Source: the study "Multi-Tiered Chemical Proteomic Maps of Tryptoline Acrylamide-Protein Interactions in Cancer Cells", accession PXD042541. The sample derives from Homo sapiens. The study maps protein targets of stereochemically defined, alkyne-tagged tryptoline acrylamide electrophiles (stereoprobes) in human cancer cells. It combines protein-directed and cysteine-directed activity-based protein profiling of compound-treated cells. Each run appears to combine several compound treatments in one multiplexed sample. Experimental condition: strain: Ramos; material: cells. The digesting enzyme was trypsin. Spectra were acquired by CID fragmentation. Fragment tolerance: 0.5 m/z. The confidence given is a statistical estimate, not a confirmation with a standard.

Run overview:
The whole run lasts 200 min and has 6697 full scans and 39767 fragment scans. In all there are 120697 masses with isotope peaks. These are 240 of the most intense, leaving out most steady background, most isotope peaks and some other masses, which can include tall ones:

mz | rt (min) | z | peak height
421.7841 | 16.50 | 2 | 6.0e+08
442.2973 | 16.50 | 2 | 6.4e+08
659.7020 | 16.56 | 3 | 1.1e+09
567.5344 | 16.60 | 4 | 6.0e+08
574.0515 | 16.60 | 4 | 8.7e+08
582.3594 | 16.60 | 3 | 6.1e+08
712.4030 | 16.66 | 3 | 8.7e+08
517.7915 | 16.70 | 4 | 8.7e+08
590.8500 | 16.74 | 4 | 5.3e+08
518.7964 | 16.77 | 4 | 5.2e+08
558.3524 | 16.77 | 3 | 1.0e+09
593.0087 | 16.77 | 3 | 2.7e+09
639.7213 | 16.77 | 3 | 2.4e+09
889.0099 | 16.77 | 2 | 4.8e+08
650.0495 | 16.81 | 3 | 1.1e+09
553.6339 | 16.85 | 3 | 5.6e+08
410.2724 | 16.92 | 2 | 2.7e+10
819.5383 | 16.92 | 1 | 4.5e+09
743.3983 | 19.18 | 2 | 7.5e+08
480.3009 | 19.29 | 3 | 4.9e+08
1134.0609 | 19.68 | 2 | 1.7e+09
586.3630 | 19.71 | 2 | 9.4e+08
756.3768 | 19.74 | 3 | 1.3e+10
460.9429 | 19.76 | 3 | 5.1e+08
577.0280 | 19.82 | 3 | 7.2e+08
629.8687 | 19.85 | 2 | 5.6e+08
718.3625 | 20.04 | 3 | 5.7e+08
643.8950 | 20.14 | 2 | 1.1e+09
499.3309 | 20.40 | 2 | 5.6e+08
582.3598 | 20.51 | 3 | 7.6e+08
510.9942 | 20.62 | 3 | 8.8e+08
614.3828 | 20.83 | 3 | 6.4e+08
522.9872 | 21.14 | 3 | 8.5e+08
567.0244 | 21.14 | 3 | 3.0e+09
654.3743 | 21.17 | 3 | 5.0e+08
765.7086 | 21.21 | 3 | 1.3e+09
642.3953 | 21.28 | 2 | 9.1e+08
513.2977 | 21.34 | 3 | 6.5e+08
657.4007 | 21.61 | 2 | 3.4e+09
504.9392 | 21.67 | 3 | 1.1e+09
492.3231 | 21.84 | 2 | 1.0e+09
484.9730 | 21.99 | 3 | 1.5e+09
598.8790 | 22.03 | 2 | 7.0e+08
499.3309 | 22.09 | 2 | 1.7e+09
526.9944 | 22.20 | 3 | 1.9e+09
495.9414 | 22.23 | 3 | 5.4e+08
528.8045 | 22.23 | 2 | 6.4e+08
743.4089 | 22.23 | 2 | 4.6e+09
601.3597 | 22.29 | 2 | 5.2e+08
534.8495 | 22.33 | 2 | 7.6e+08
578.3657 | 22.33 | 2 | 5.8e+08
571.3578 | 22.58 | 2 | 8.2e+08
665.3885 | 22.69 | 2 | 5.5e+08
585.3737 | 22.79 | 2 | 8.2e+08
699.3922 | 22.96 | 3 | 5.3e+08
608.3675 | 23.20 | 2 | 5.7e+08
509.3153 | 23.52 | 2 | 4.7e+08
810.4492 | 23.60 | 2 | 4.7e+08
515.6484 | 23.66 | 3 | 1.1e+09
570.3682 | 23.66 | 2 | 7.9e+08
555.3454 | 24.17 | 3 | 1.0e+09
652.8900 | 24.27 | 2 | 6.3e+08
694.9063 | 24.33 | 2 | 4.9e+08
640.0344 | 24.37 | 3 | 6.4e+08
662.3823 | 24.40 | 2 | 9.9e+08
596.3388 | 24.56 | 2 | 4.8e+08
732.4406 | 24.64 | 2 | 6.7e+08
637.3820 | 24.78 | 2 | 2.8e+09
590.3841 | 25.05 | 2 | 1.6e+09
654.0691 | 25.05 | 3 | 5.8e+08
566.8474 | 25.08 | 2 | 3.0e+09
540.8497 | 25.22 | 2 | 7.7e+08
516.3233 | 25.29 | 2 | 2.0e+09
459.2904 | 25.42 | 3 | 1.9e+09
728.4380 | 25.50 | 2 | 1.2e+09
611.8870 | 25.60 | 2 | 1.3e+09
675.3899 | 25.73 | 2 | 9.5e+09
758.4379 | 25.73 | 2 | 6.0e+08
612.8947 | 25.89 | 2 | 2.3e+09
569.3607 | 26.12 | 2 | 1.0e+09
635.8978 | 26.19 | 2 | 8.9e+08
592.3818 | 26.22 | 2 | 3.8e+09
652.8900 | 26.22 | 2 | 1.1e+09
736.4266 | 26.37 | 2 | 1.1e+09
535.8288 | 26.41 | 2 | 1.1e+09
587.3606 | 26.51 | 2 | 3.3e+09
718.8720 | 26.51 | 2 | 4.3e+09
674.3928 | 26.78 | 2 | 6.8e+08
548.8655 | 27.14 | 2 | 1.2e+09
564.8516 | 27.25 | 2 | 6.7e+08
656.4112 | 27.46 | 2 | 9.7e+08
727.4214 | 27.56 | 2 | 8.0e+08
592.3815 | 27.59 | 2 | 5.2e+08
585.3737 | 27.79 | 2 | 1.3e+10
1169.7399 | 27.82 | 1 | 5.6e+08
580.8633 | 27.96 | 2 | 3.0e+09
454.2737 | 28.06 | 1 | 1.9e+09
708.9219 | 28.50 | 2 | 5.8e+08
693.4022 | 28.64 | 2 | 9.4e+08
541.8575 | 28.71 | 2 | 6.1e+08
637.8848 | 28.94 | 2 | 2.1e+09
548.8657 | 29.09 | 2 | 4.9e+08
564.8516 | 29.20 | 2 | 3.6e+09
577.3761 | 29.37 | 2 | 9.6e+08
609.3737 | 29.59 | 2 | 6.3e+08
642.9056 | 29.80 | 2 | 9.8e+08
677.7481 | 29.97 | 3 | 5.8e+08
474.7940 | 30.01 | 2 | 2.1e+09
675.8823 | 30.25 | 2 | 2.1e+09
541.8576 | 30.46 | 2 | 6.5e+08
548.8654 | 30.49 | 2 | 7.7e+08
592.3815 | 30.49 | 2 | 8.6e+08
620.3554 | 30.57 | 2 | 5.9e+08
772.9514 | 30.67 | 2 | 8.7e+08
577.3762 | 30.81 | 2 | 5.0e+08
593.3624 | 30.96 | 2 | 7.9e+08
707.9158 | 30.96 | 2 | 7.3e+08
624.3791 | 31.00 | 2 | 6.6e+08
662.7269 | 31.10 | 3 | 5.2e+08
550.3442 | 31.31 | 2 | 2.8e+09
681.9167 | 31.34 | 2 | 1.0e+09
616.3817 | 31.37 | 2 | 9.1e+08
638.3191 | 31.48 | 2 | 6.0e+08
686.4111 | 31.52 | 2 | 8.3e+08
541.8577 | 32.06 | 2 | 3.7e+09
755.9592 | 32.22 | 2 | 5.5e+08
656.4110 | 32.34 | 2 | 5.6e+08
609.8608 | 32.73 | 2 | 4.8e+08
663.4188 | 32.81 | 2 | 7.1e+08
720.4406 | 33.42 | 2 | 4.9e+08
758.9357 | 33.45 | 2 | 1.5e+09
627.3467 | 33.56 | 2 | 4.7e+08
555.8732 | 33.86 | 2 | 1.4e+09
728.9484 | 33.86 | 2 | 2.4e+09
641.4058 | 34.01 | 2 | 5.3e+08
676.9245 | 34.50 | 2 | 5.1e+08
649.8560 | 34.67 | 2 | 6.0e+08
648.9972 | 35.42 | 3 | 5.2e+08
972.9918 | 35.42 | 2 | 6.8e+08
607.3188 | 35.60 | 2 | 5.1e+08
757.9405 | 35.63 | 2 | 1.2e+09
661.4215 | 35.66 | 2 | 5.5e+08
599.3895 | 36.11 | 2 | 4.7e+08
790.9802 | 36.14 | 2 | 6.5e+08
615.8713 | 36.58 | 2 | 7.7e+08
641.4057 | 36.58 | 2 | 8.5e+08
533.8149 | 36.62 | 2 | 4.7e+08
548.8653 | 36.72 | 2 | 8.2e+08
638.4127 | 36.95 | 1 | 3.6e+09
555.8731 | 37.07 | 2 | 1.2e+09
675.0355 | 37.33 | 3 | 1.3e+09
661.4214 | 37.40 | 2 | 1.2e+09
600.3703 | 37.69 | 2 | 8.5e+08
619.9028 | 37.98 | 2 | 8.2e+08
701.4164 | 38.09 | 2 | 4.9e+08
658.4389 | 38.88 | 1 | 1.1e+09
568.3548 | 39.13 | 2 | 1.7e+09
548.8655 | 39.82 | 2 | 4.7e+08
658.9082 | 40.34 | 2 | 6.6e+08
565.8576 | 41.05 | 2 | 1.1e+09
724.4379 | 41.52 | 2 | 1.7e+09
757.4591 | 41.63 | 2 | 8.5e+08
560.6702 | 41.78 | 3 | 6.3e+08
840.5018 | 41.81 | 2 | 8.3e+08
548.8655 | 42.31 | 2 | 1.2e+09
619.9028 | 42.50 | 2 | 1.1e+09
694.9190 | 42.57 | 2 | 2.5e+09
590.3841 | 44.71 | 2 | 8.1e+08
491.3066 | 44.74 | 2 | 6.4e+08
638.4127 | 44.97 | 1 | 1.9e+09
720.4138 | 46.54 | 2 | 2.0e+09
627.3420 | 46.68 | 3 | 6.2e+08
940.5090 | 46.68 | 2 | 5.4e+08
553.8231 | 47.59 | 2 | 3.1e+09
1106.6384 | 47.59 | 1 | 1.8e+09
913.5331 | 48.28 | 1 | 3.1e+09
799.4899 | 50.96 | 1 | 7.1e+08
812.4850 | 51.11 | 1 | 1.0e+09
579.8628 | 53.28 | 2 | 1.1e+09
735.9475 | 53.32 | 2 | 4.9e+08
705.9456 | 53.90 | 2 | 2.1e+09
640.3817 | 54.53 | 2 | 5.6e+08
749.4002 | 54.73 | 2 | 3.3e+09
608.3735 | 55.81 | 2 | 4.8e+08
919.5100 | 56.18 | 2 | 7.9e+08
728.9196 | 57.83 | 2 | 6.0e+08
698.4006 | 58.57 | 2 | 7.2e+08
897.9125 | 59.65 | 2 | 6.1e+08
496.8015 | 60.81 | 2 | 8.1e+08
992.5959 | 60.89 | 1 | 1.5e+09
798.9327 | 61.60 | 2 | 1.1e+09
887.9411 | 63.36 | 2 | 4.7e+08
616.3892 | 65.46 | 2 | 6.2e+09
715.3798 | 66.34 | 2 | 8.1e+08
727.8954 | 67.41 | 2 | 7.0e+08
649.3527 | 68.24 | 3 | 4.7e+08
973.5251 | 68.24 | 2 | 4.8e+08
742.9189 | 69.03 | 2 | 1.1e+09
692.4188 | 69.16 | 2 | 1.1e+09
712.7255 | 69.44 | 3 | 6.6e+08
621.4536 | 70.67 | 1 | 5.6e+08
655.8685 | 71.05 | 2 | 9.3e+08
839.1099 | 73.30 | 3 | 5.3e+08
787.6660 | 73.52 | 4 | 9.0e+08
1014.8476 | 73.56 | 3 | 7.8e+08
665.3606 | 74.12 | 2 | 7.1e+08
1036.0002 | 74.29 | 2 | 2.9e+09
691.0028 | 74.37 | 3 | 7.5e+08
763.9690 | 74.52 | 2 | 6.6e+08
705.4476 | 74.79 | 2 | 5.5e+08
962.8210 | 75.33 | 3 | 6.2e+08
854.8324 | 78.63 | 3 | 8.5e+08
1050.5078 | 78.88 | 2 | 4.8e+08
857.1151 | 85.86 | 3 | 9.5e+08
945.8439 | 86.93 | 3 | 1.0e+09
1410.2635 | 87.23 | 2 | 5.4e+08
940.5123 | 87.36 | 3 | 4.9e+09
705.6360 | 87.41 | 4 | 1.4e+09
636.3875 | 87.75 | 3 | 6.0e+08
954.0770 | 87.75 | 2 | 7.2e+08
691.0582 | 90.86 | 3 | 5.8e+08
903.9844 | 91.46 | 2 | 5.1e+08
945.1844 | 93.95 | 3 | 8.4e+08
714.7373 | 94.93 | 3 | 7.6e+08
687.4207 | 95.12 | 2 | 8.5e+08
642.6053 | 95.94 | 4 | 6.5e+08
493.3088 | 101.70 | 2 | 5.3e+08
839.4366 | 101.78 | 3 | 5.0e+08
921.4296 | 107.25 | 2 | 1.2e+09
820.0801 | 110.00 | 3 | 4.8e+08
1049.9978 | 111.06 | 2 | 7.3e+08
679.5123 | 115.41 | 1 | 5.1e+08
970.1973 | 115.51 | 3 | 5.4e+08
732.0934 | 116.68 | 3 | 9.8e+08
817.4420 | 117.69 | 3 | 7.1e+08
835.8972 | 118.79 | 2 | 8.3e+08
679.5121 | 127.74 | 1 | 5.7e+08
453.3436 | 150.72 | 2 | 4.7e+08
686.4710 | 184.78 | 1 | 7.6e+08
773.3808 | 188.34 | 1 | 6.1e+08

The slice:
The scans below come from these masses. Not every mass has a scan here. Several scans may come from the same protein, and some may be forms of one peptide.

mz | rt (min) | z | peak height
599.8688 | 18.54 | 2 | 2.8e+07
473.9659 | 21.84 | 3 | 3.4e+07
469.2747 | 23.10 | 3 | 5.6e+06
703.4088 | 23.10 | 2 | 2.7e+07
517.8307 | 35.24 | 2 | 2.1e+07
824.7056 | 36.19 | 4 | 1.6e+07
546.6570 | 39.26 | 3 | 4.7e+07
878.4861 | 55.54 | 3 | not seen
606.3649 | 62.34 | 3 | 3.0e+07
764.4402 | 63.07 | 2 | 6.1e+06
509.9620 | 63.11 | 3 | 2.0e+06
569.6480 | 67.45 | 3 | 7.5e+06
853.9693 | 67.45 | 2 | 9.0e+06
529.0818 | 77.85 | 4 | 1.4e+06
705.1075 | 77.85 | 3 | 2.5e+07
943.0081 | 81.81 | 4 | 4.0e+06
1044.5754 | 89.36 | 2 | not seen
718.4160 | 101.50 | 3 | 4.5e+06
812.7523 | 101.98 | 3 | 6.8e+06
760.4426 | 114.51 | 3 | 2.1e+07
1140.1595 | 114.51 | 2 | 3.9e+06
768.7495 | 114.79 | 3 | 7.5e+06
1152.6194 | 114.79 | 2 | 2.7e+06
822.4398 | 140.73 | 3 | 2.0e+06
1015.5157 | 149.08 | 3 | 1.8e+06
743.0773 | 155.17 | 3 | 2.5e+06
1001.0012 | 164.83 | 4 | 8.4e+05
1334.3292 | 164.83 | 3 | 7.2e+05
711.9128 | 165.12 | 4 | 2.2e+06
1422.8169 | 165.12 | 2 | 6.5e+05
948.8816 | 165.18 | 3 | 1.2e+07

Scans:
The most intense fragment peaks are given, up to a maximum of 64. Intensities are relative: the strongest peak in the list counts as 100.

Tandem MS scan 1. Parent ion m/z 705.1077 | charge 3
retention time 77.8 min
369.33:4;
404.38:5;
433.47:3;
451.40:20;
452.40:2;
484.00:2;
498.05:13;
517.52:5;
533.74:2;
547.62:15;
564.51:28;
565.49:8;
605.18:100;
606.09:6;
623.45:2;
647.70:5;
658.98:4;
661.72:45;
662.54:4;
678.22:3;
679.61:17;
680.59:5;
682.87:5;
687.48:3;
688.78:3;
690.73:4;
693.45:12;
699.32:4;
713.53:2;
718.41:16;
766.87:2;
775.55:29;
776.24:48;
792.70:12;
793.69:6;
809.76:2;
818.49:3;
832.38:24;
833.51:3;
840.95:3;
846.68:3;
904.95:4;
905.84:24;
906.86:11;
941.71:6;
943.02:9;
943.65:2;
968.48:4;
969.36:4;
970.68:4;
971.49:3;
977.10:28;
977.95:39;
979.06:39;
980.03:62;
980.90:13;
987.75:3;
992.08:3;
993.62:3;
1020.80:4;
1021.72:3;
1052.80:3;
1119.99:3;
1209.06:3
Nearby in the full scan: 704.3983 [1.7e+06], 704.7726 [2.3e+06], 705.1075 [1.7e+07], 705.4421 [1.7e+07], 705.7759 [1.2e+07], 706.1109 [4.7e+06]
Peaks accounted for:
451.40 → y1
564.51 → y2
679.61 → y3
792.70 → y4
905.84 → y5
1020.80 → y6
1119.99 → y7
498.05 → b3++
605.18 → b5++
661.72 → b6++
718.41 → b7++
832.38 → b9++
547.62 → b4++ or y2-NH3
775.55 → b8++ or y4-NH3
452.40 → y1 isotope
565.49 → y2 isotope
680.59 → y3 isotope
793.69 → y4 isotope
906.86 → y5 isotope
1021.72 → y6 isotope
First choice: (+304.21)-K(+304.21)QEVDILDLK(+304.21)
Match probability: 99%
Protein: Kinesin-like protein KIF15 (KIF15, Q9NS87)

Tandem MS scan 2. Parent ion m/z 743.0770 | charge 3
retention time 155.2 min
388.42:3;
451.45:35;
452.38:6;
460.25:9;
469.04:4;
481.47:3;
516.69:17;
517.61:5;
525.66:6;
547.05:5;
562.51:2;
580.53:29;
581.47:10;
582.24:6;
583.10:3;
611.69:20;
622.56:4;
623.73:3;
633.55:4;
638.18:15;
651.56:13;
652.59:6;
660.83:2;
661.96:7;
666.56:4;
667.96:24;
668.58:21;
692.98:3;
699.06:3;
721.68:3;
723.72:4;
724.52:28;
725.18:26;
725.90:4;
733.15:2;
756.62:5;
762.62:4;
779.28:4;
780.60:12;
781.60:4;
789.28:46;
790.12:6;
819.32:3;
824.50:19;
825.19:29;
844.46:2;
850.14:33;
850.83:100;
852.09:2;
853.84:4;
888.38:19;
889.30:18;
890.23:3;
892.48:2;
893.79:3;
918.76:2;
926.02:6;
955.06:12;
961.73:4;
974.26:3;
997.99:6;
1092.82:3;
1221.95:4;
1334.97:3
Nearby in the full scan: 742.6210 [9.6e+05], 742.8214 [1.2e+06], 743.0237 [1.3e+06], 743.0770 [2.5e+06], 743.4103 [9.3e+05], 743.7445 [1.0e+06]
Peaks accounted for:
451.45 → y1
580.53 → y2
651.56 → y3
780.60 → y4
893.79 → y5
918.76 → y13++
961.73 → b6
1092.82 → b7
547.05 → b7++
611.69 → b8++
1334.97 → b9
667.96 → b9++
724.52 → b10++
789.28 → b11++
824.50 → b12++
562.51 → y2-H2O
633.55 → y3-H2O
762.62 → y4-H2O
452.38 → y1 isotope
581.47 → y2 isotope
652.59 → y3 isotope
781.60 → y4 isotope
First choice: (+304.21)-SDLNNLMELLEAEK(+304.21)
Match probability: 90%
Protein: Kinesin-like protein KIF15 (KIF15, Q9NS87)

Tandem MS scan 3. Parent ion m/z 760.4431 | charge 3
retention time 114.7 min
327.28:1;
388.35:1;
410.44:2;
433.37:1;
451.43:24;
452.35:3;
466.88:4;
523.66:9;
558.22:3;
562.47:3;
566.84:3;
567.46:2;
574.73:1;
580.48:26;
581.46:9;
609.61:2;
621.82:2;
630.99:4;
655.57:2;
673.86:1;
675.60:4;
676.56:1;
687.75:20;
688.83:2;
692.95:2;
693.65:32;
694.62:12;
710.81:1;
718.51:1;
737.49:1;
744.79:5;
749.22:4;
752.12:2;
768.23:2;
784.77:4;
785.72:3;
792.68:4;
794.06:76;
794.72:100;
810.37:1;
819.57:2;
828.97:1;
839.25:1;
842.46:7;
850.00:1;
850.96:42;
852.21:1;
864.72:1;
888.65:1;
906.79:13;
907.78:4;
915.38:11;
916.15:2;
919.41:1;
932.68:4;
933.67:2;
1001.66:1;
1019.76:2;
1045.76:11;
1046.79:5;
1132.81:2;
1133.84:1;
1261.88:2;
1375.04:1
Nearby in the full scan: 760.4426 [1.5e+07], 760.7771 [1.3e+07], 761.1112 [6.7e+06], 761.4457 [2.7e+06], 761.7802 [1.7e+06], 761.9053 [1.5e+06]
Peaks accounted for:
451.43 → y1
580.48 → y2
693.65 → y3
792.68 → y4
906.79 → y5
819.57 → b4
932.68 → b5
466.88 → b5++
1045.76 → b6
523.66 → b6++
1132.81 → b7
566.84 → b7++
630.99 → b8++
687.75 → b9++
744.79 → b10++
794.06 → b11++
850.96 → b12++
562.47 → y2-H2O
675.60 → y3-H2O
915.38 → b13++ or y13-H2O++
452.35 → y1 isotope
581.46 → y2 isotope
676.56 → y3-H2O isotope
694.62 → y3 isotope
907.78 → y5 isotope
933.67 → b5 isotope
1046.79 → b6 isotope
1133.84 → b7 isotope
First choice: (+304.21)-QQEELLSQLNVLEK(+304.21)
Match probability: 99%
Protein: Kinesin-like protein KIF15 (KIF15, Q9NS87)

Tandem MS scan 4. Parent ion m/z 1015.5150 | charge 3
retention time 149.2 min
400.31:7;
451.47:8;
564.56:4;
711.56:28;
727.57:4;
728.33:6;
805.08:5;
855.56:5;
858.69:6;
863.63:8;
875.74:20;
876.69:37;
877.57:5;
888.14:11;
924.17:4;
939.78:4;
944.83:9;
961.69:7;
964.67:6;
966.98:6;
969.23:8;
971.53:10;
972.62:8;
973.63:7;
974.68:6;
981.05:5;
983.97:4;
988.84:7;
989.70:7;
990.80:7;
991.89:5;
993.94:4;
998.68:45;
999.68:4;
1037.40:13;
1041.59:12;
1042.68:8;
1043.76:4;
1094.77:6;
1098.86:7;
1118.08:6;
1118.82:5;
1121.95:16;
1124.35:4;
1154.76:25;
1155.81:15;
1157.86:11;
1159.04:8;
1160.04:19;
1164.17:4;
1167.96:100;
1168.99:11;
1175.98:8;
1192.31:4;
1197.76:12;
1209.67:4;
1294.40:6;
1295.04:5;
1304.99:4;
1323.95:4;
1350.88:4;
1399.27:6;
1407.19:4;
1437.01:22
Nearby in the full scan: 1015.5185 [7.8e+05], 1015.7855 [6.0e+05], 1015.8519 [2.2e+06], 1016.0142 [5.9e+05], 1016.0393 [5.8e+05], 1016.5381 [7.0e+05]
Peaks accounted for:
400.31 → y3
711.56 → y6
858.69 → y7
1157.86 → y10
805.08 → y14++
990.80 → y17++
964.67 → b5
1437.01 → b9
888.14 → b12++
944.83 → b13++
1037.40 → b15++
1167.96 → b17++
1159.04 → y10 isotope
First choice: (+304.21)-M(+15.99)YSYVTEELPQLINANFPVDPQR
Match probability: 80%
Protein: S-formylglutathione hydrolase (ESD, P10768), if the peptide is right

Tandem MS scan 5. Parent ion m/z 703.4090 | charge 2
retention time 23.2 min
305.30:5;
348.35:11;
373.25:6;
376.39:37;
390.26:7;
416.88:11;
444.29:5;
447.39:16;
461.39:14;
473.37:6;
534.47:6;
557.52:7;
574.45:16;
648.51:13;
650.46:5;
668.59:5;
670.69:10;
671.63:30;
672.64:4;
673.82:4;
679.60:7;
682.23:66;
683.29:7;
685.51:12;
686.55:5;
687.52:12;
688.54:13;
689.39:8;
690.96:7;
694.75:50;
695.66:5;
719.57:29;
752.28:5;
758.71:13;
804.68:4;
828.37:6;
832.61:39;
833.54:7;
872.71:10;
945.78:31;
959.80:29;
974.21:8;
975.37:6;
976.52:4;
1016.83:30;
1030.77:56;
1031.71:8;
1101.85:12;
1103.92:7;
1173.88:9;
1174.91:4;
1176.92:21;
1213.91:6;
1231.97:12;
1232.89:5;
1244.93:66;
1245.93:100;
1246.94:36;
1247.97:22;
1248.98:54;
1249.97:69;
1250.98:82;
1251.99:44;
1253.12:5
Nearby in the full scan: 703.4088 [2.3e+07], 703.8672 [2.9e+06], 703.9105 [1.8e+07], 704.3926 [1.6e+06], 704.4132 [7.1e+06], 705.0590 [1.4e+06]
Peaks accounted for:
390.26 → y3
461.39 → y4
574.45 → y5
687.52 → y6
758.71 → y7
872.71 → y8
959.80 → y9
1030.77 → y10
376.39 → b1
447.39 → b2
534.47 → b3
648.51 → b4
719.57 → b5
832.61 → b6
945.78 → b7
1016.83 → b8
1103.92 → b9
1231.97 → b10
373.25 → y3-NH3
444.29 → y4-NH3
557.52 → y5-NH3
1213.91 → b10-H2O
348.35 → a1
804.68 → a6
694.75 → precursor-H2O++
833.54 → b6 isotope
1031.71 → y10 isotope
1232.89 → b10 isotope
First choice: (+304.21)-AASNAILASQR
Match probability: 99%
Protein: E3 ubiquitin-protein ligase DTX1 (DTX1, Q86Y01)

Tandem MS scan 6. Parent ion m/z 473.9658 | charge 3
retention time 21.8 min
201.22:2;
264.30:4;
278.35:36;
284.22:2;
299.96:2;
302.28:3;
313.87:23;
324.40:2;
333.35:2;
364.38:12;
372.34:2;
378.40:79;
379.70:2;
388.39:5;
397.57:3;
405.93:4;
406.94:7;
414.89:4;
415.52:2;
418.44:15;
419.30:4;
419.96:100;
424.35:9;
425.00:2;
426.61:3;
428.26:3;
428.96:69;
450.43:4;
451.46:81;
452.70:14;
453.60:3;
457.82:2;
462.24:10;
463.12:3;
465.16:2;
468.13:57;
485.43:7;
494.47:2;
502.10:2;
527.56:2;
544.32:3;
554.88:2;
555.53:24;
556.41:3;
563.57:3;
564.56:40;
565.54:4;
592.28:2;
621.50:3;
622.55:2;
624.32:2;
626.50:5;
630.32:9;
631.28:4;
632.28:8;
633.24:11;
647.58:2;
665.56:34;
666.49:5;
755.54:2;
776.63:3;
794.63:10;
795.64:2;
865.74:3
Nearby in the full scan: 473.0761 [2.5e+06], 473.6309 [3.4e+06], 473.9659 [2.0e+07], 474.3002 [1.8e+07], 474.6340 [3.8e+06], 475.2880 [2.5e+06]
Peaks accounted for:
451.46 → y1
564.56 → y2
665.56 → y3
794.63 → y4
865.74 → y5
502.10 → y6++
418.44 → b1
555.53 → b2
278.35 → b2++
626.50 → b3
313.87 → b3++
755.54 → b4
378.40 → b4++
428.96 → b5++
485.43 → b6++
647.58 → y3-H2O
776.63 → y4-H2O
424.35 → y5-H2O++
419.96 → b5-H2O++
468.13 → precursor-H2O+++
419.30 → b1 isotope
556.41 → b2 isotope
565.54 → y2 isotope
666.49 → y3 isotope
795.64 → y4 isotope
First choice: (+304.21)-IHAETLK(+304.21)
Match probability: 99%
Protein: Kinesin-like protein KIF15 (KIF15, Q9NS87)

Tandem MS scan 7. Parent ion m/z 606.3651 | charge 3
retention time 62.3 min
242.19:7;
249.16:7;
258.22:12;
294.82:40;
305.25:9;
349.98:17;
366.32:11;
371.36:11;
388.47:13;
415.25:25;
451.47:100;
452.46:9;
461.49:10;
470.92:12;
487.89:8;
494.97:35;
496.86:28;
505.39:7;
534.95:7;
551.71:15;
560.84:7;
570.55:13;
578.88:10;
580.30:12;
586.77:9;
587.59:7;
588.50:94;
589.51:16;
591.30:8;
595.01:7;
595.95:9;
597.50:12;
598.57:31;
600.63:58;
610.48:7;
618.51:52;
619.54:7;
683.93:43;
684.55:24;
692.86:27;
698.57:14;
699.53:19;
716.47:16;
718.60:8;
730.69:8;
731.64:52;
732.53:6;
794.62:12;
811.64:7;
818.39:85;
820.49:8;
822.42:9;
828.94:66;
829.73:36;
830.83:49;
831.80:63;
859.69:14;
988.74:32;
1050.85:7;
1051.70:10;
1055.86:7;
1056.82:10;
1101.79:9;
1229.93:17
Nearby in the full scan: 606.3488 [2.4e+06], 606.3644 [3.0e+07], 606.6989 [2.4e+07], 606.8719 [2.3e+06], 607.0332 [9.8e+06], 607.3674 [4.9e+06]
Peaks accounted for:
451.47 → y1
588.50 → y2
294.82 → y2++
716.47 → y3
692.86 → y9++
505.39 → b2
618.51 → b3
731.64 → b4
859.69 → b5
988.74 → b6
494.97 → b6++
1101.79 → b7
551.71 → b7++
1229.93 → b8
683.93 → b9++
570.55 → y2-H2O
698.57 → y3-H2O
699.53 → y3-NH3
811.64 → y4-H2O
470.92 → y5-H2O++
534.95 → y6-H2O++
452.46 → y1 isotope
589.51 → y2 isotope
619.54 → b3 isotope
732.53 → b4 isotope
First choice: (+304.21)-EALIQELQHK(+304.21)
Match probability: 99%
Protein: Kinesin-like protein KIF15 (KIF15, Q9NS87)

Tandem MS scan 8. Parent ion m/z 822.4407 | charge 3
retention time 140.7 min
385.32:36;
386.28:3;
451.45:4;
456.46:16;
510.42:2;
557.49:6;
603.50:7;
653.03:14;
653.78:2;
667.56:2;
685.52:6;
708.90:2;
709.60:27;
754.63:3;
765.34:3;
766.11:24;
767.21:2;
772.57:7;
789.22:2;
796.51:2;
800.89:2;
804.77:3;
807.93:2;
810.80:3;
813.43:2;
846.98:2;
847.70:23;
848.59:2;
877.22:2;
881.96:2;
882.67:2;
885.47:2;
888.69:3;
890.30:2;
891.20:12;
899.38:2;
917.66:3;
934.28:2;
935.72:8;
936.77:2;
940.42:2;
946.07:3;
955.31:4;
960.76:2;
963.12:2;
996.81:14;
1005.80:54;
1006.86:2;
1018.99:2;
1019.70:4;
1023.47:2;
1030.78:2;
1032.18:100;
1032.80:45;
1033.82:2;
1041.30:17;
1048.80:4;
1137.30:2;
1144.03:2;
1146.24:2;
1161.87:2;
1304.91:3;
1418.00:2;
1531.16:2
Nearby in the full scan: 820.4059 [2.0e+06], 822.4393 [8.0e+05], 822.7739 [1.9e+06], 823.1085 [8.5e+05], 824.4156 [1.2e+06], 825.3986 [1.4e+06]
Peaks accounted for:
385.32 → y3
456.46 → y4
557.49 → y5
685.52 → y6
772.57 → y7
935.72 → y8
1048.80 → y9
1161.87 → y10
1019.70 → b8
1304.91 → b10
653.03 → b10++
709.60 → b11++
766.11 → b12++
847.70 → b13++
891.20 → b14++
955.31 → b15++
1005.80 → b16++
1041.30 → b17++
667.56 → y6-H2O
754.63 → y7-H2O
917.66 → y8-H2O
946.07 → b15-H2O++
996.81 → b16-H2O++
1032.18 → b17-H2O++
1137.30 → b19-H2O++
386.28 → y3 isotope
936.77 → y8 isotope
First choice: (+304.21)-EAEADGAAWVLLYSQTAPLR
Match probability: 99%
Protein: Programmed cell death protein 7 (PDCD7, Q8N8D1)

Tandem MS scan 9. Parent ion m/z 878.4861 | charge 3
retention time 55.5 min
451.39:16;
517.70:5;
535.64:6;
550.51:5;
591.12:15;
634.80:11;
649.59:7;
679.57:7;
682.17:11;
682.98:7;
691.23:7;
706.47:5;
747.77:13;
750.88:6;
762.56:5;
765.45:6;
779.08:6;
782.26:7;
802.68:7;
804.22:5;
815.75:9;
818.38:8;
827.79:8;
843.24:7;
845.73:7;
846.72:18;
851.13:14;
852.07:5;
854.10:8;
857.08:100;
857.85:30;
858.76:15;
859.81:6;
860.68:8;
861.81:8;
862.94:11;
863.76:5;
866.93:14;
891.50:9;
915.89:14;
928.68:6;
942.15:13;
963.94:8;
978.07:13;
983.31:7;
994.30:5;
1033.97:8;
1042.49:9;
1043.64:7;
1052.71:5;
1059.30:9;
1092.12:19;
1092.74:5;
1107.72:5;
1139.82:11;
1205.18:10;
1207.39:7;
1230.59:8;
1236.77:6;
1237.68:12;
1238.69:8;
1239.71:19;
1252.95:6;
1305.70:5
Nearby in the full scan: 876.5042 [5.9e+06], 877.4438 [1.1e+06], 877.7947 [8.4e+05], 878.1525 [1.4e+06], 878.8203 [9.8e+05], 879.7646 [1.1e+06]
Peaks accounted for:
451.39 → y1
550.51 → y2
679.57 → y3
1139.82 → y7
1252.95 → y8
802.68 → b6
915.89 → b7
1052.71 → b8
591.12 → b9++
634.80 → b10++
747.77 → b12++
827.79 → b13++
942.15 → b15++
1042.49 → b17++
846.72 → y5-H2O
682.17 → b11-H2O++
First choice: (+304.21)-VAAGAQIHQSLLC(+57.02)DNAEVK(+304.21) at M+1
Match probability: 70%
Runners-up: (+304.21)-VAAGAQIHQ(+0.98)SLLC(+57.02)DNAEVK(+304.21) 30%
The extra dalton could be deamidation or an isotope peak.
Protein: Translation initiation factor eIF2B subunit epsilon (EIF2B5, Q13144)

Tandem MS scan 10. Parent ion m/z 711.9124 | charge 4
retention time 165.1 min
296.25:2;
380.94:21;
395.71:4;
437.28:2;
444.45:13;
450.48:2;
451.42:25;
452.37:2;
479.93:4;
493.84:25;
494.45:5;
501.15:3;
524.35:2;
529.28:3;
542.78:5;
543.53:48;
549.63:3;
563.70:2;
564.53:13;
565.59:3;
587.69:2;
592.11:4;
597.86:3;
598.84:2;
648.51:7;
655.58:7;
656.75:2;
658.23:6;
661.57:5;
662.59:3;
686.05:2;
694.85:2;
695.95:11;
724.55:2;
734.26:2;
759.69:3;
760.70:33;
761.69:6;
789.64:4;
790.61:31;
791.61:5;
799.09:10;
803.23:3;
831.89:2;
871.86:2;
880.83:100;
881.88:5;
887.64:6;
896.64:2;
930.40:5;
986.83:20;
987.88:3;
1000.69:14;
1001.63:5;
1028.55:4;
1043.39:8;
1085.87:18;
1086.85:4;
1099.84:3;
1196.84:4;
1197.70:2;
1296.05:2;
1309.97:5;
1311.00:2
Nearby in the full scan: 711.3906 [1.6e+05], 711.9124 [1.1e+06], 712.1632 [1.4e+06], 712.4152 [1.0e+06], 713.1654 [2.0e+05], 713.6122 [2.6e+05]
Peaks accounted for:
451.42 → y1
564.53 → y2
760.70 → y4
380.94 → y4++
880.83 → y13++
930.40 → y14++
661.57 → b3
790.61 → b4
887.64 → b5
444.45 → b5++
493.84 → b6++
1085.87 → b7
543.53 → b7++
1043.39 → b16++
986.83 → b15++ or b6
452.37 → y1 isotope
565.59 → y2 isotope
662.59 → b3 isotope
761.69 → y4 isotope
791.61 → b4 isotope
1086.85 → b7 isotope
First choice: (+304.21)-DLQEPVVPDPDVSIYLPVLK(+304.21)
Match probability: 99%
Protein: Checkpoint protein HUS1 (HUS1, O60921)

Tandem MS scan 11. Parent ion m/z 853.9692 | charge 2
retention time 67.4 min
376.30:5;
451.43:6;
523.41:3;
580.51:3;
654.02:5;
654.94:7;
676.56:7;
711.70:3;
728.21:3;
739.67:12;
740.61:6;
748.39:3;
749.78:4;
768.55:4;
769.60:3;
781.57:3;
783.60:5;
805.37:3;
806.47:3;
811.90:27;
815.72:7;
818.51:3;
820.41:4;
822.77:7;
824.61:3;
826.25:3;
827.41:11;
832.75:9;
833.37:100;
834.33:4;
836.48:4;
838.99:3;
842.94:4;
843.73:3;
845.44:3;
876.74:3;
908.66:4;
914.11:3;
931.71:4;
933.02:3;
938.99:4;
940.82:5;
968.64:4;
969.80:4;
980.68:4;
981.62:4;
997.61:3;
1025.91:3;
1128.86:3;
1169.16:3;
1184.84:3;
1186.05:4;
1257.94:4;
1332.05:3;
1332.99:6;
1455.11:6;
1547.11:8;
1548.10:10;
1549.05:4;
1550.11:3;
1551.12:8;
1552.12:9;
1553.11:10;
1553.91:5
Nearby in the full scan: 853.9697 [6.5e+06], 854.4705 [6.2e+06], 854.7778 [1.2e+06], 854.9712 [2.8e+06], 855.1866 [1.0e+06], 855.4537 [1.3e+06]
Peaks accounted for:
451.43 → y1
580.51 → y2
768.55 → y4
1184.84 → y8
376.30 → b1
523.41 → b2
739.67 → b4
824.61 → a5
740.61 → b4 isotope
First choice: (+304.21)-AFSEISGMEK(+304.21)
Match probability: 90%
Protein: Kinesin-like protein KIF15 (KIF15, Q9NS87)

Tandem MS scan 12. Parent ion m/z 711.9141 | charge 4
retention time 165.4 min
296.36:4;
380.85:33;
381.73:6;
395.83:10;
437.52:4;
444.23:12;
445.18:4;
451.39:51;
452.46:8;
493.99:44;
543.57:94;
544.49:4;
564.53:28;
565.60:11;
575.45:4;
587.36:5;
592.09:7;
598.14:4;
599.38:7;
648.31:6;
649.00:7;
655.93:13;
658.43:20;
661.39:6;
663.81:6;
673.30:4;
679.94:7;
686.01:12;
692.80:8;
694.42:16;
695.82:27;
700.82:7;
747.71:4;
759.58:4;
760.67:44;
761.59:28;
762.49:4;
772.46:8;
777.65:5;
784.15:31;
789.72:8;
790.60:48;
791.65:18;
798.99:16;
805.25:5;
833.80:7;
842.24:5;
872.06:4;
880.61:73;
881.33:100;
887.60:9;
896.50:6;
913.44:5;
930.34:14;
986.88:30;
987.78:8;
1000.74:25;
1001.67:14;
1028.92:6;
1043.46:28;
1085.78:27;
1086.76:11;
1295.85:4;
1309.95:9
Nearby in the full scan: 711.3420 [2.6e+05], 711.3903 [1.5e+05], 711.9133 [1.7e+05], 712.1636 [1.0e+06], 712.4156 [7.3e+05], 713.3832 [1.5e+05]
The same precursor as scan 10 and at about the same time. Recurring here: scan 10's b7++, b16++, y1, y2, y4, y4++, y13++ and y14++.
Peaks accounted for:
451.39 → y1
564.53 → y2
760.67 → y4
380.85 → y4++
437.52 → y5++
575.45 → y7++
880.61 → y13++
930.34 → y14++
661.39 → b3
790.60 → b4
395.83 → b4++
887.60 → b5
493.99 → b6++
1085.78 → b7
543.57 → b7++
805.25 → b12++
986.88 → b15++
1043.46 → b16++
772.46 → b4-H2O
452.46 → y1 isotope
565.60 → y2 isotope
761.59 → y4 isotope
791.65 → b4 isotope
1086.76 → b7 isotope
First choice: (+304.21)-DLQEPVVPDPDVSIYLPVLK(+304.21)
Match probability: 99%
Protein: Checkpoint protein HUS1 (HUS1, O60921)

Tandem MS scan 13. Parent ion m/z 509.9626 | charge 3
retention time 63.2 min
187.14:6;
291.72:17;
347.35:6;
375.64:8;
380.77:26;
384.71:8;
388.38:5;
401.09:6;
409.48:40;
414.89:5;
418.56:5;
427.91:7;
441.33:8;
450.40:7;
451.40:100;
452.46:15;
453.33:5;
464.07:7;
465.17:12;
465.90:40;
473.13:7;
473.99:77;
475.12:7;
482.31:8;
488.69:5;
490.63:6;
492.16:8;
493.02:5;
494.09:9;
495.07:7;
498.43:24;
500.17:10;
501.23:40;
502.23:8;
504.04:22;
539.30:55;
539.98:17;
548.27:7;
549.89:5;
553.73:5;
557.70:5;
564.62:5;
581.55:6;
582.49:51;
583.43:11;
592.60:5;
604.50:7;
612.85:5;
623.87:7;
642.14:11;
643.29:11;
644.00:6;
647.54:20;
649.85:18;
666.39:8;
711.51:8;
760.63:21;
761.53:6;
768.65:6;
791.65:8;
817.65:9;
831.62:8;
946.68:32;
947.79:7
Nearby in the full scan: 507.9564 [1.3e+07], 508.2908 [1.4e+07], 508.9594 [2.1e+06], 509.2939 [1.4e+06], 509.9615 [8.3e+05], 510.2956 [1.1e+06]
Peaks accounted for:
451.40 → y1
582.49 → y2
711.51 → y3
768.65 → y4
441.33 → y5++
498.43 → y6++
647.54 → b3
760.63 → b4
380.77 → b4++
817.65 → b5
409.48 → b5++
946.68 → b6
473.99 → b6++
539.30 → b7++
465.17 → b6-H2O++
504.04 → precursor-H2O+++
452.46 → y1 isotope
583.43 → y2 isotope
761.53 → b4 isotope
947.79 → b6 isotope
First choice: (+304.21)-DLNLGEMK(+304.21)
Match probability: 99%
Protein: Programmed cell death protein 4 (PDCD4, Q53EL6)

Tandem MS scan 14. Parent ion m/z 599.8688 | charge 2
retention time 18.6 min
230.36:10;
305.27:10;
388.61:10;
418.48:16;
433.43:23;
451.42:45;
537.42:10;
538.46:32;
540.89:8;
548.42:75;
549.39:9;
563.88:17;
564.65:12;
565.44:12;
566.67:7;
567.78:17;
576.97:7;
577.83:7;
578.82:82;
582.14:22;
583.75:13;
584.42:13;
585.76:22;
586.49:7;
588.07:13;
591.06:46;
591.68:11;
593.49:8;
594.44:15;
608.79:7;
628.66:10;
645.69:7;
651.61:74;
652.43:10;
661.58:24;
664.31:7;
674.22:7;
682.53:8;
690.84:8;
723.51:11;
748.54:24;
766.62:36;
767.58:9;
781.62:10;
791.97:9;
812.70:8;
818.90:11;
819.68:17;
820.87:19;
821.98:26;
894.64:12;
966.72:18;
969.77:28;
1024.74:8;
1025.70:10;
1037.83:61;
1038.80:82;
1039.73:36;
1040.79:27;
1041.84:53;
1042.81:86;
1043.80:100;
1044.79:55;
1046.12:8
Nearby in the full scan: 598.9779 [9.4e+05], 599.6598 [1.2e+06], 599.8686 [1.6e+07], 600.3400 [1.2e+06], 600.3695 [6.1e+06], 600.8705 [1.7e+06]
Peaks accounted for:
538.46 → y2
651.61 → y3
1042.81 → y6
548.42 → b4
661.58 → b5
1024.74 → y6-H2O
1025.70 → y6-NH3
433.43 → b3-H2O or y1-H2O
451.42 → y1 or b3
748.54 → b6 or y4
591.06 → precursor-H2O++
549.39 → b4 isotope
652.43 → y3 isotope
First choice: RFFPISK(+304.21)
Match probability: 90%
Protein: Translation initiation factor eIF2B subunit epsilon (EIF2B5, Q13144)

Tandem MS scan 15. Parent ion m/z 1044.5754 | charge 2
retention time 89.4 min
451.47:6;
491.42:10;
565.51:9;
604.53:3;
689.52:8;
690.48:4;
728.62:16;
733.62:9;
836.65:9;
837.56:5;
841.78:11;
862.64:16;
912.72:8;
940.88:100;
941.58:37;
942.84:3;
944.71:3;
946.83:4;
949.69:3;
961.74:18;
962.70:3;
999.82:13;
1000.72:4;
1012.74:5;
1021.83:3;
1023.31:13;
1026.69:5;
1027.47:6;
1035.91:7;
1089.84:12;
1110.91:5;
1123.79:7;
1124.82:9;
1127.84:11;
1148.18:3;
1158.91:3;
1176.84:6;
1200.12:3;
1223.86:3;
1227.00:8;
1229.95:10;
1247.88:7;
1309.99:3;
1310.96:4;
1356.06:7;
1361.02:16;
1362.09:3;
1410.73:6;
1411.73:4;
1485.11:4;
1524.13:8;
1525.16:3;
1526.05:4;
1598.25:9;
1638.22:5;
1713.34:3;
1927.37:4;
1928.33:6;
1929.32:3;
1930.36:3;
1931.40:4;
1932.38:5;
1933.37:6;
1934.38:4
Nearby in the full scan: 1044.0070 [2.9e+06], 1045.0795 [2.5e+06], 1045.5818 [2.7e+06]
Peaks accounted for:
451.47 → y1
565.51 → y2
728.62 → y3
841.78 → y4
912.72 → y5
999.82 → y6
1127.84 → y7
1227.00 → y8
1356.06 → y9
1485.11 → y10
1598.25 → y11
491.42 → b2
604.53 → b3
733.62 → b4
862.64 → b5
961.74 → b6
1089.84 → b7
1176.84 → b8
1247.88 → b9
1361.02 → b10
1524.13 → b11
1110.91 → y7-NH3
944.71 → b6-NH3
1158.91 → b8-H2O
1229.95 → b9-H2O
1035.91 → precursor-H2O++
962.70 → b6 isotope
1000.72 → y6 isotope
1362.09 → b10 isotope
1525.16 → b11 isotope
First choice: (+304.21)-ADLEEVQSALYNK(+304.21)
Match probability: 99%
Protein: Kinesin-like protein KIF15 (KIF15, Q9NS87)

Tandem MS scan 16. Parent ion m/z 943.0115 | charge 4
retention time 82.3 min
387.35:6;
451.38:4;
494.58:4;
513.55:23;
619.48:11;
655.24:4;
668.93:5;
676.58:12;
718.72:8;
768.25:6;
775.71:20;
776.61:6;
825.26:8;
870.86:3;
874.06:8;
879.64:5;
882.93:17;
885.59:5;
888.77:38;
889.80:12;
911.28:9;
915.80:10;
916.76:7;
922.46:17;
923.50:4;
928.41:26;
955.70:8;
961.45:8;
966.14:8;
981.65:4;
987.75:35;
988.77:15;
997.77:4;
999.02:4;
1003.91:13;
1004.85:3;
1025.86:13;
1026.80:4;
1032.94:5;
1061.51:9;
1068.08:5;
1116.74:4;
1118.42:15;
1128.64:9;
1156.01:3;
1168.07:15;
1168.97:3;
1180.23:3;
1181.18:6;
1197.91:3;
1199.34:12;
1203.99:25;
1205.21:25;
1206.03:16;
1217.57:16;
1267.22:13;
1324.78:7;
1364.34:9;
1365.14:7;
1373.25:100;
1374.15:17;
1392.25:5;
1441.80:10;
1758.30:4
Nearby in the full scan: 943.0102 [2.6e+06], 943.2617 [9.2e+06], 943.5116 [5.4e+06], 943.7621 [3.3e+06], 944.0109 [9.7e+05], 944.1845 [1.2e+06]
Peaks accounted for:
387.35 → y3
987.75 → y9
494.58 → y9++
1116.74 → y10
1032.94 → y16++
1061.51 → y17++
1118.42 → y18++
1168.07 → y19++
1217.57 → y20++
915.80 → y23+++
961.45 → y24+++
676.58 → b4
775.71 → b5
888.77 → b6
1025.86 → b7
513.55 → b7++
619.48 → b9++
718.72 → b11++
768.25 → b12++
825.26 → b13++
1003.91 → b17++
928.41 → b21+++
1128.64 → b27+++
1199.34 → b29+++
997.77 → a7
889.80 → b6 isotope
988.77 → y9 isotope
1026.80 → b7 isotope
First choice: (+304.21)-SLGNVIHPDVVVNGGQDQSK(+304.21)EPPYGADVLR
Match probability: 99%
Protein: Isoleucine--tRNA ligase, mitochondrial (IARS2, Q9NSE4)

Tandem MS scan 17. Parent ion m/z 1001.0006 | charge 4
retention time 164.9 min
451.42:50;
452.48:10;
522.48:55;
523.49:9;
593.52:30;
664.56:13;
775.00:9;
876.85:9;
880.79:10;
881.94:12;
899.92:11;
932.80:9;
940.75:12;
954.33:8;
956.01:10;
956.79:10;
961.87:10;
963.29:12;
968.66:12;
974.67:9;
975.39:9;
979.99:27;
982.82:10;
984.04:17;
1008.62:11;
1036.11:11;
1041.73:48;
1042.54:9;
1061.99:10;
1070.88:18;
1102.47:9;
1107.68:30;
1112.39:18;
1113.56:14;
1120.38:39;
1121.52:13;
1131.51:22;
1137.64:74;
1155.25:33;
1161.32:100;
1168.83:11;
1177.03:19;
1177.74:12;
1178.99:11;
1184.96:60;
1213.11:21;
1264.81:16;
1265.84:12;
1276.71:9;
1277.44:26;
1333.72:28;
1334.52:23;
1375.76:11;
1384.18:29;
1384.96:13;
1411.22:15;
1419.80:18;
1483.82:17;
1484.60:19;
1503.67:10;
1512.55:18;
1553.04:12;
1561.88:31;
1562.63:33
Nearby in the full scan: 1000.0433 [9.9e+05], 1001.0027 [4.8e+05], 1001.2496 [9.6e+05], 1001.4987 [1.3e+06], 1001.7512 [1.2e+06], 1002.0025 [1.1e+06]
Peaks accounted for:
451.42 → y1
522.48 → y2
593.52 → y3
664.56 → y4
1264.81 → b12
956.01 → b18++
1070.88 → b20++
1120.38 → b21++
1276.71 → b24++
452.48 → y1 isotope
523.49 → y2 isotope
1265.84 → b12 isotope
First choice: TEFGSNLTGHGYPDASYLDNVLAELTAQGVSEAAAK(+304.21)
Match probability: 90%
Protein: E3 ubiquitin-protein ligase DTX1 (DTX1, Q86Y01)

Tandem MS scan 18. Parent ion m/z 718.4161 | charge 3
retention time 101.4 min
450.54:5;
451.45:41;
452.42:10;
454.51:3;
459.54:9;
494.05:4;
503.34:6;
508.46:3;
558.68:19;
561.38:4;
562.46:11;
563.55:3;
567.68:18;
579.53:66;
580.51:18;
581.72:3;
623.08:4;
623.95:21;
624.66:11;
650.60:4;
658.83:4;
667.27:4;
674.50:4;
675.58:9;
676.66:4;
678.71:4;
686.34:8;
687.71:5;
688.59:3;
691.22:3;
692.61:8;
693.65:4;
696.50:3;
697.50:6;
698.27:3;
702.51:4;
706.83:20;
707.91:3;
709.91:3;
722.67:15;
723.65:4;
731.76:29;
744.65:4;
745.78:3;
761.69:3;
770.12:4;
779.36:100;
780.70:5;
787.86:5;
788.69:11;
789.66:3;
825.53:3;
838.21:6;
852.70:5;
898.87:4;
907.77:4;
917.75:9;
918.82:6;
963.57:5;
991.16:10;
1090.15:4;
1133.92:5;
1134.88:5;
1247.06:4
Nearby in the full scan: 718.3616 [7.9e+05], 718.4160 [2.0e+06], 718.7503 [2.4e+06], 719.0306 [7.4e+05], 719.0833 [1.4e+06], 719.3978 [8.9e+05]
Peaks accounted for:
451.45 → y1
579.53 → y2
692.61 → y3
907.77 → y5
675.58 → b3
788.69 → b4
917.75 → b5
459.54 → b5++
567.68 → b7++
623.95 → b8++
731.76 → b10++
562.46 → y2-NH3
761.69 → y4-H2O
558.68 → b7-H2O++
722.67 → b10-H2O++
779.36 → b11-H2O++
452.42 → y1 isotope
563.55 → y2-NH3 isotope
580.51 → y2 isotope
676.66 → b3 isotope
693.65 → y3 isotope
789.66 → b4 isotope
918.82 → b5 isotope
First choice: (+304.21)-QLELESELQSLQK(+304.21)
Match probability: 99%
Protein: Kinesin-like protein KIF15 (KIF15, Q9NS87)

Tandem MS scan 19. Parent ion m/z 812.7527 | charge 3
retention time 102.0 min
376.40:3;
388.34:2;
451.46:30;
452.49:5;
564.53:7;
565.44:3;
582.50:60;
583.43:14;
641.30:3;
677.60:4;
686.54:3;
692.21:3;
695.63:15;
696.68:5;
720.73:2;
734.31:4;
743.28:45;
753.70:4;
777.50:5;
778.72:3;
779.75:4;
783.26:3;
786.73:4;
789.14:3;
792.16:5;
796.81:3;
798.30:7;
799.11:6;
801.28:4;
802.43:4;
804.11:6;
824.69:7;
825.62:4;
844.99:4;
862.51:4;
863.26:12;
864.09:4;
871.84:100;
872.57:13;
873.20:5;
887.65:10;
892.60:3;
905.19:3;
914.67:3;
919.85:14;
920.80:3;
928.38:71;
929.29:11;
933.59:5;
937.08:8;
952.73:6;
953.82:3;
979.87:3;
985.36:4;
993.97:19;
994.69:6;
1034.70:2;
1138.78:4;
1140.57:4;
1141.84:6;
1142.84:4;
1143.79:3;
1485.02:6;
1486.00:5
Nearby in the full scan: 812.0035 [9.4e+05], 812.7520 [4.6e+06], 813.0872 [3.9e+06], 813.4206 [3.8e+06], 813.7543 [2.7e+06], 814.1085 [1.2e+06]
Peaks accounted for:
451.46 → y1
582.50 → y2
695.63 → y3
824.69 → y4
952.73 → y5
376.40 → b1
777.50 → b4
892.60 → b5
686.54 → b9++
743.28 → b10++
871.84 → b12++
928.38 → b13++
564.53 → y2-H2O
862.51 → b12-H2O++
452.49 → y1 isotope
583.43 → y2 isotope
696.68 → y3 isotope
825.62 → y4 isotope
953.82 → y5 isotope
First choice: (+304.21)-AC(+57.02)LQDSYDNLQEIMK(+304.21)
Match probability: 99%
Protein: Kinesin-like protein KIF15 (KIF15, Q9NS87)

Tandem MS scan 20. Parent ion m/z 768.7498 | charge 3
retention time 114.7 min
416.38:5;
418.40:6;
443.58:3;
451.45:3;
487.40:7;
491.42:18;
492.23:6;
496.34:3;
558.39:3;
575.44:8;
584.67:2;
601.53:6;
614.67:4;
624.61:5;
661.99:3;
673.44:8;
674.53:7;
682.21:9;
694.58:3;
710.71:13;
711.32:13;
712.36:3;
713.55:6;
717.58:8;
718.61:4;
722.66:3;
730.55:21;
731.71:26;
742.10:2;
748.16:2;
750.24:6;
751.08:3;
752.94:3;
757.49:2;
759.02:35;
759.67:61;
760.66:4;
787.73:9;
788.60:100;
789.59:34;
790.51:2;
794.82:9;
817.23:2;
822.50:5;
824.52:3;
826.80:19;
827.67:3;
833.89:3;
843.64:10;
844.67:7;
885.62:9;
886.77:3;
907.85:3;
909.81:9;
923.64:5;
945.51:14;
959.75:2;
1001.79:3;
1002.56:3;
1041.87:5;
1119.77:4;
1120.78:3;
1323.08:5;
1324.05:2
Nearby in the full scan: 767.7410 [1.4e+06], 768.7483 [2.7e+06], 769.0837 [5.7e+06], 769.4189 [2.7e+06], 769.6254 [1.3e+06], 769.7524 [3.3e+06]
Peaks accounted for:
416.38 → y3
487.40 → y4
558.39 → y5
730.55 → y7
843.64 → y8
661.99 → y13++
710.71 → y14++
759.02 → y15++
794.82 → y16++
907.85 → y18++
491.42 → b1
717.58 → b3
788.60 → b4
885.62 → b5
624.61 → b9++
682.21 → b10++
731.71 → b11++
909.81 → b15++
1001.79 → b17++
492.23 → b1 isotope
718.61 → b3 isotope
789.59 → b4 isotope
886.77 → b5 isotope
First choice: (+304.21)-WPEAPPPPADVLGDAALQR
Match probability: 99%
Protein: Programmed cell death protein 7 (PDCD7, Q8N8D1)

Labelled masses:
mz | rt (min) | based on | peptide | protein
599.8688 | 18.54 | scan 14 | RFFPISK(+304.21) | EIF2B5
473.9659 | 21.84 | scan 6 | (+304.21)-IHAETLK(+304.21) | KIF15
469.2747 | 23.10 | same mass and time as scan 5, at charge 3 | (+304.21)-AASNAILASQR | DTX1
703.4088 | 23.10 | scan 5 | (+304.21)-AASNAILASQR | DTX1
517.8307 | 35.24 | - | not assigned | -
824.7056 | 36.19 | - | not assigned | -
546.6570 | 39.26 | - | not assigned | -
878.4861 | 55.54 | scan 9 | (+304.21)-VAAGAQIHQSLLC(+57.02)DNAEVK(+304.21) at M+1 (uncertain) | EIF2B5
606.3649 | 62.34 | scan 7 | (+304.21)-EALIQELQHK(+304.21) | KIF15
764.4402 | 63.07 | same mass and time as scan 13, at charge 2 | (+304.21)-DLNLGEMK(+304.21) | PDCD4
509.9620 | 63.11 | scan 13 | (+304.21)-DLNLGEMK(+304.21) | PDCD4
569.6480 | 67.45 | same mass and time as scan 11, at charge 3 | (+304.21)-AFSEISGMEK(+304.21) | KIF15
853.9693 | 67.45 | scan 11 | (+304.21)-AFSEISGMEK(+304.21) | KIF15
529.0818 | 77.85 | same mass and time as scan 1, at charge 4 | (+304.21)-K(+304.21)QEVDILDLK(+304.21) | KIF15
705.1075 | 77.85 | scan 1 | (+304.21)-K(+304.21)QEVDILDLK(+304.21) | KIF15
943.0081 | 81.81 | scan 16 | (+304.21)-SLGNVIHPDVVVNGGQDQSK(+304.21)EPPYGADVLR | IARS2
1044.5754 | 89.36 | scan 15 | (+304.21)-ADLEEVQSALYNK(+304.21) | KIF15
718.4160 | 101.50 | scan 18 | (+304.21)-QLELESELQSLQK(+304.21) | KIF15
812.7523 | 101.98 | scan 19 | (+304.21)-AC(+57.02)LQDSYDNLQEIMK(+304.21) | KIF15
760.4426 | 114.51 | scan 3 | (+304.21)-QQEELLSQLNVLEK(+304.21) | KIF15
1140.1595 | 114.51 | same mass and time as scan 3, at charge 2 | (+304.21)-QQEELLSQLNVLEK(+304.21) | KIF15
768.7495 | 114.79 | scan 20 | (+304.21)-WPEAPPPPADVLGDAALQR | PDCD7
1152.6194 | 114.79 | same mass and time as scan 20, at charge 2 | (+304.21)-WPEAPPPPADVLGDAALQR | PDCD7
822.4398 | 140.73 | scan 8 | (+304.21)-EAEADGAAWVLLYSQTAPLR | PDCD7
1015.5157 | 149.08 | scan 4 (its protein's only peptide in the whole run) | (+304.21)-M(+15.99)YSYVTEELPQLINANFPVDPQR (uncertain) | ESD, if the peptide is right (rests on one peptide)
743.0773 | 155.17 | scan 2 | (+304.21)-SDLNNLMELLEAEK(+304.21) | KIF15
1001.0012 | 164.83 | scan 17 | TEFGSNLTGHGYPDASYLDNVLAELTAQGVSEAAAK(+304.21) | DTX1
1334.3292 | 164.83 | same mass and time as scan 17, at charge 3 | TEFGSNLTGHGYPDASYLDNVLAELTAQGVSEAAAK(+304.21) | DTX1
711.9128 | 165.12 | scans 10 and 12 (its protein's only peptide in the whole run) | (+304.21)-DLQEPVVPDPDVSIYLPVLK(+304.21) | HUS1 (rests on one peptide)
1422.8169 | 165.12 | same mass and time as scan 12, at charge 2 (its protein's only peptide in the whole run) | (+304.21)-DLQEPVVPDPDVSIYLPVLK(+304.21) | HUS1 (rests on one peptide)
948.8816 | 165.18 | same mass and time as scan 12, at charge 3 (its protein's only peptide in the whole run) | (+304.21)-DLQEPVVPDPDVSIYLPVLK(+304.21) | HUS1 (rests on one peptide)

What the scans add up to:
- Scans 1, 2, 3, 6, 7, 11, 15, 18 and 19: 9 peptides of Kinesin-like protein KIF15 (KIF15, Q9NS87). These scans cover residues 550-559, 613-625, 651-657, 771-784, 861-875, 897-910, 1035-1044, 1097-1106 and 1268-1280 of its 1388 residues.
- Scans 5 and 17: 2 peptides of E3 ubiquitin-protein ligase DTX1 (DTX1, Q86Y01). These scans cover residues 213-223 and 584-619 of its 620 residues.
- Scans 8 and 20: 2 peptides of Programmed cell death protein 7 (PDCD7, Q8N8D1). These scans cover residues 122-140 and 197-216 of its 485 residues.
- Scans 9 and 14: 2 peptides of Translation initiation factor eIF2B subunit epsilon (EIF2B5, Q13144). These scans cover residues 55-61 and 402-420 of its 721 residues.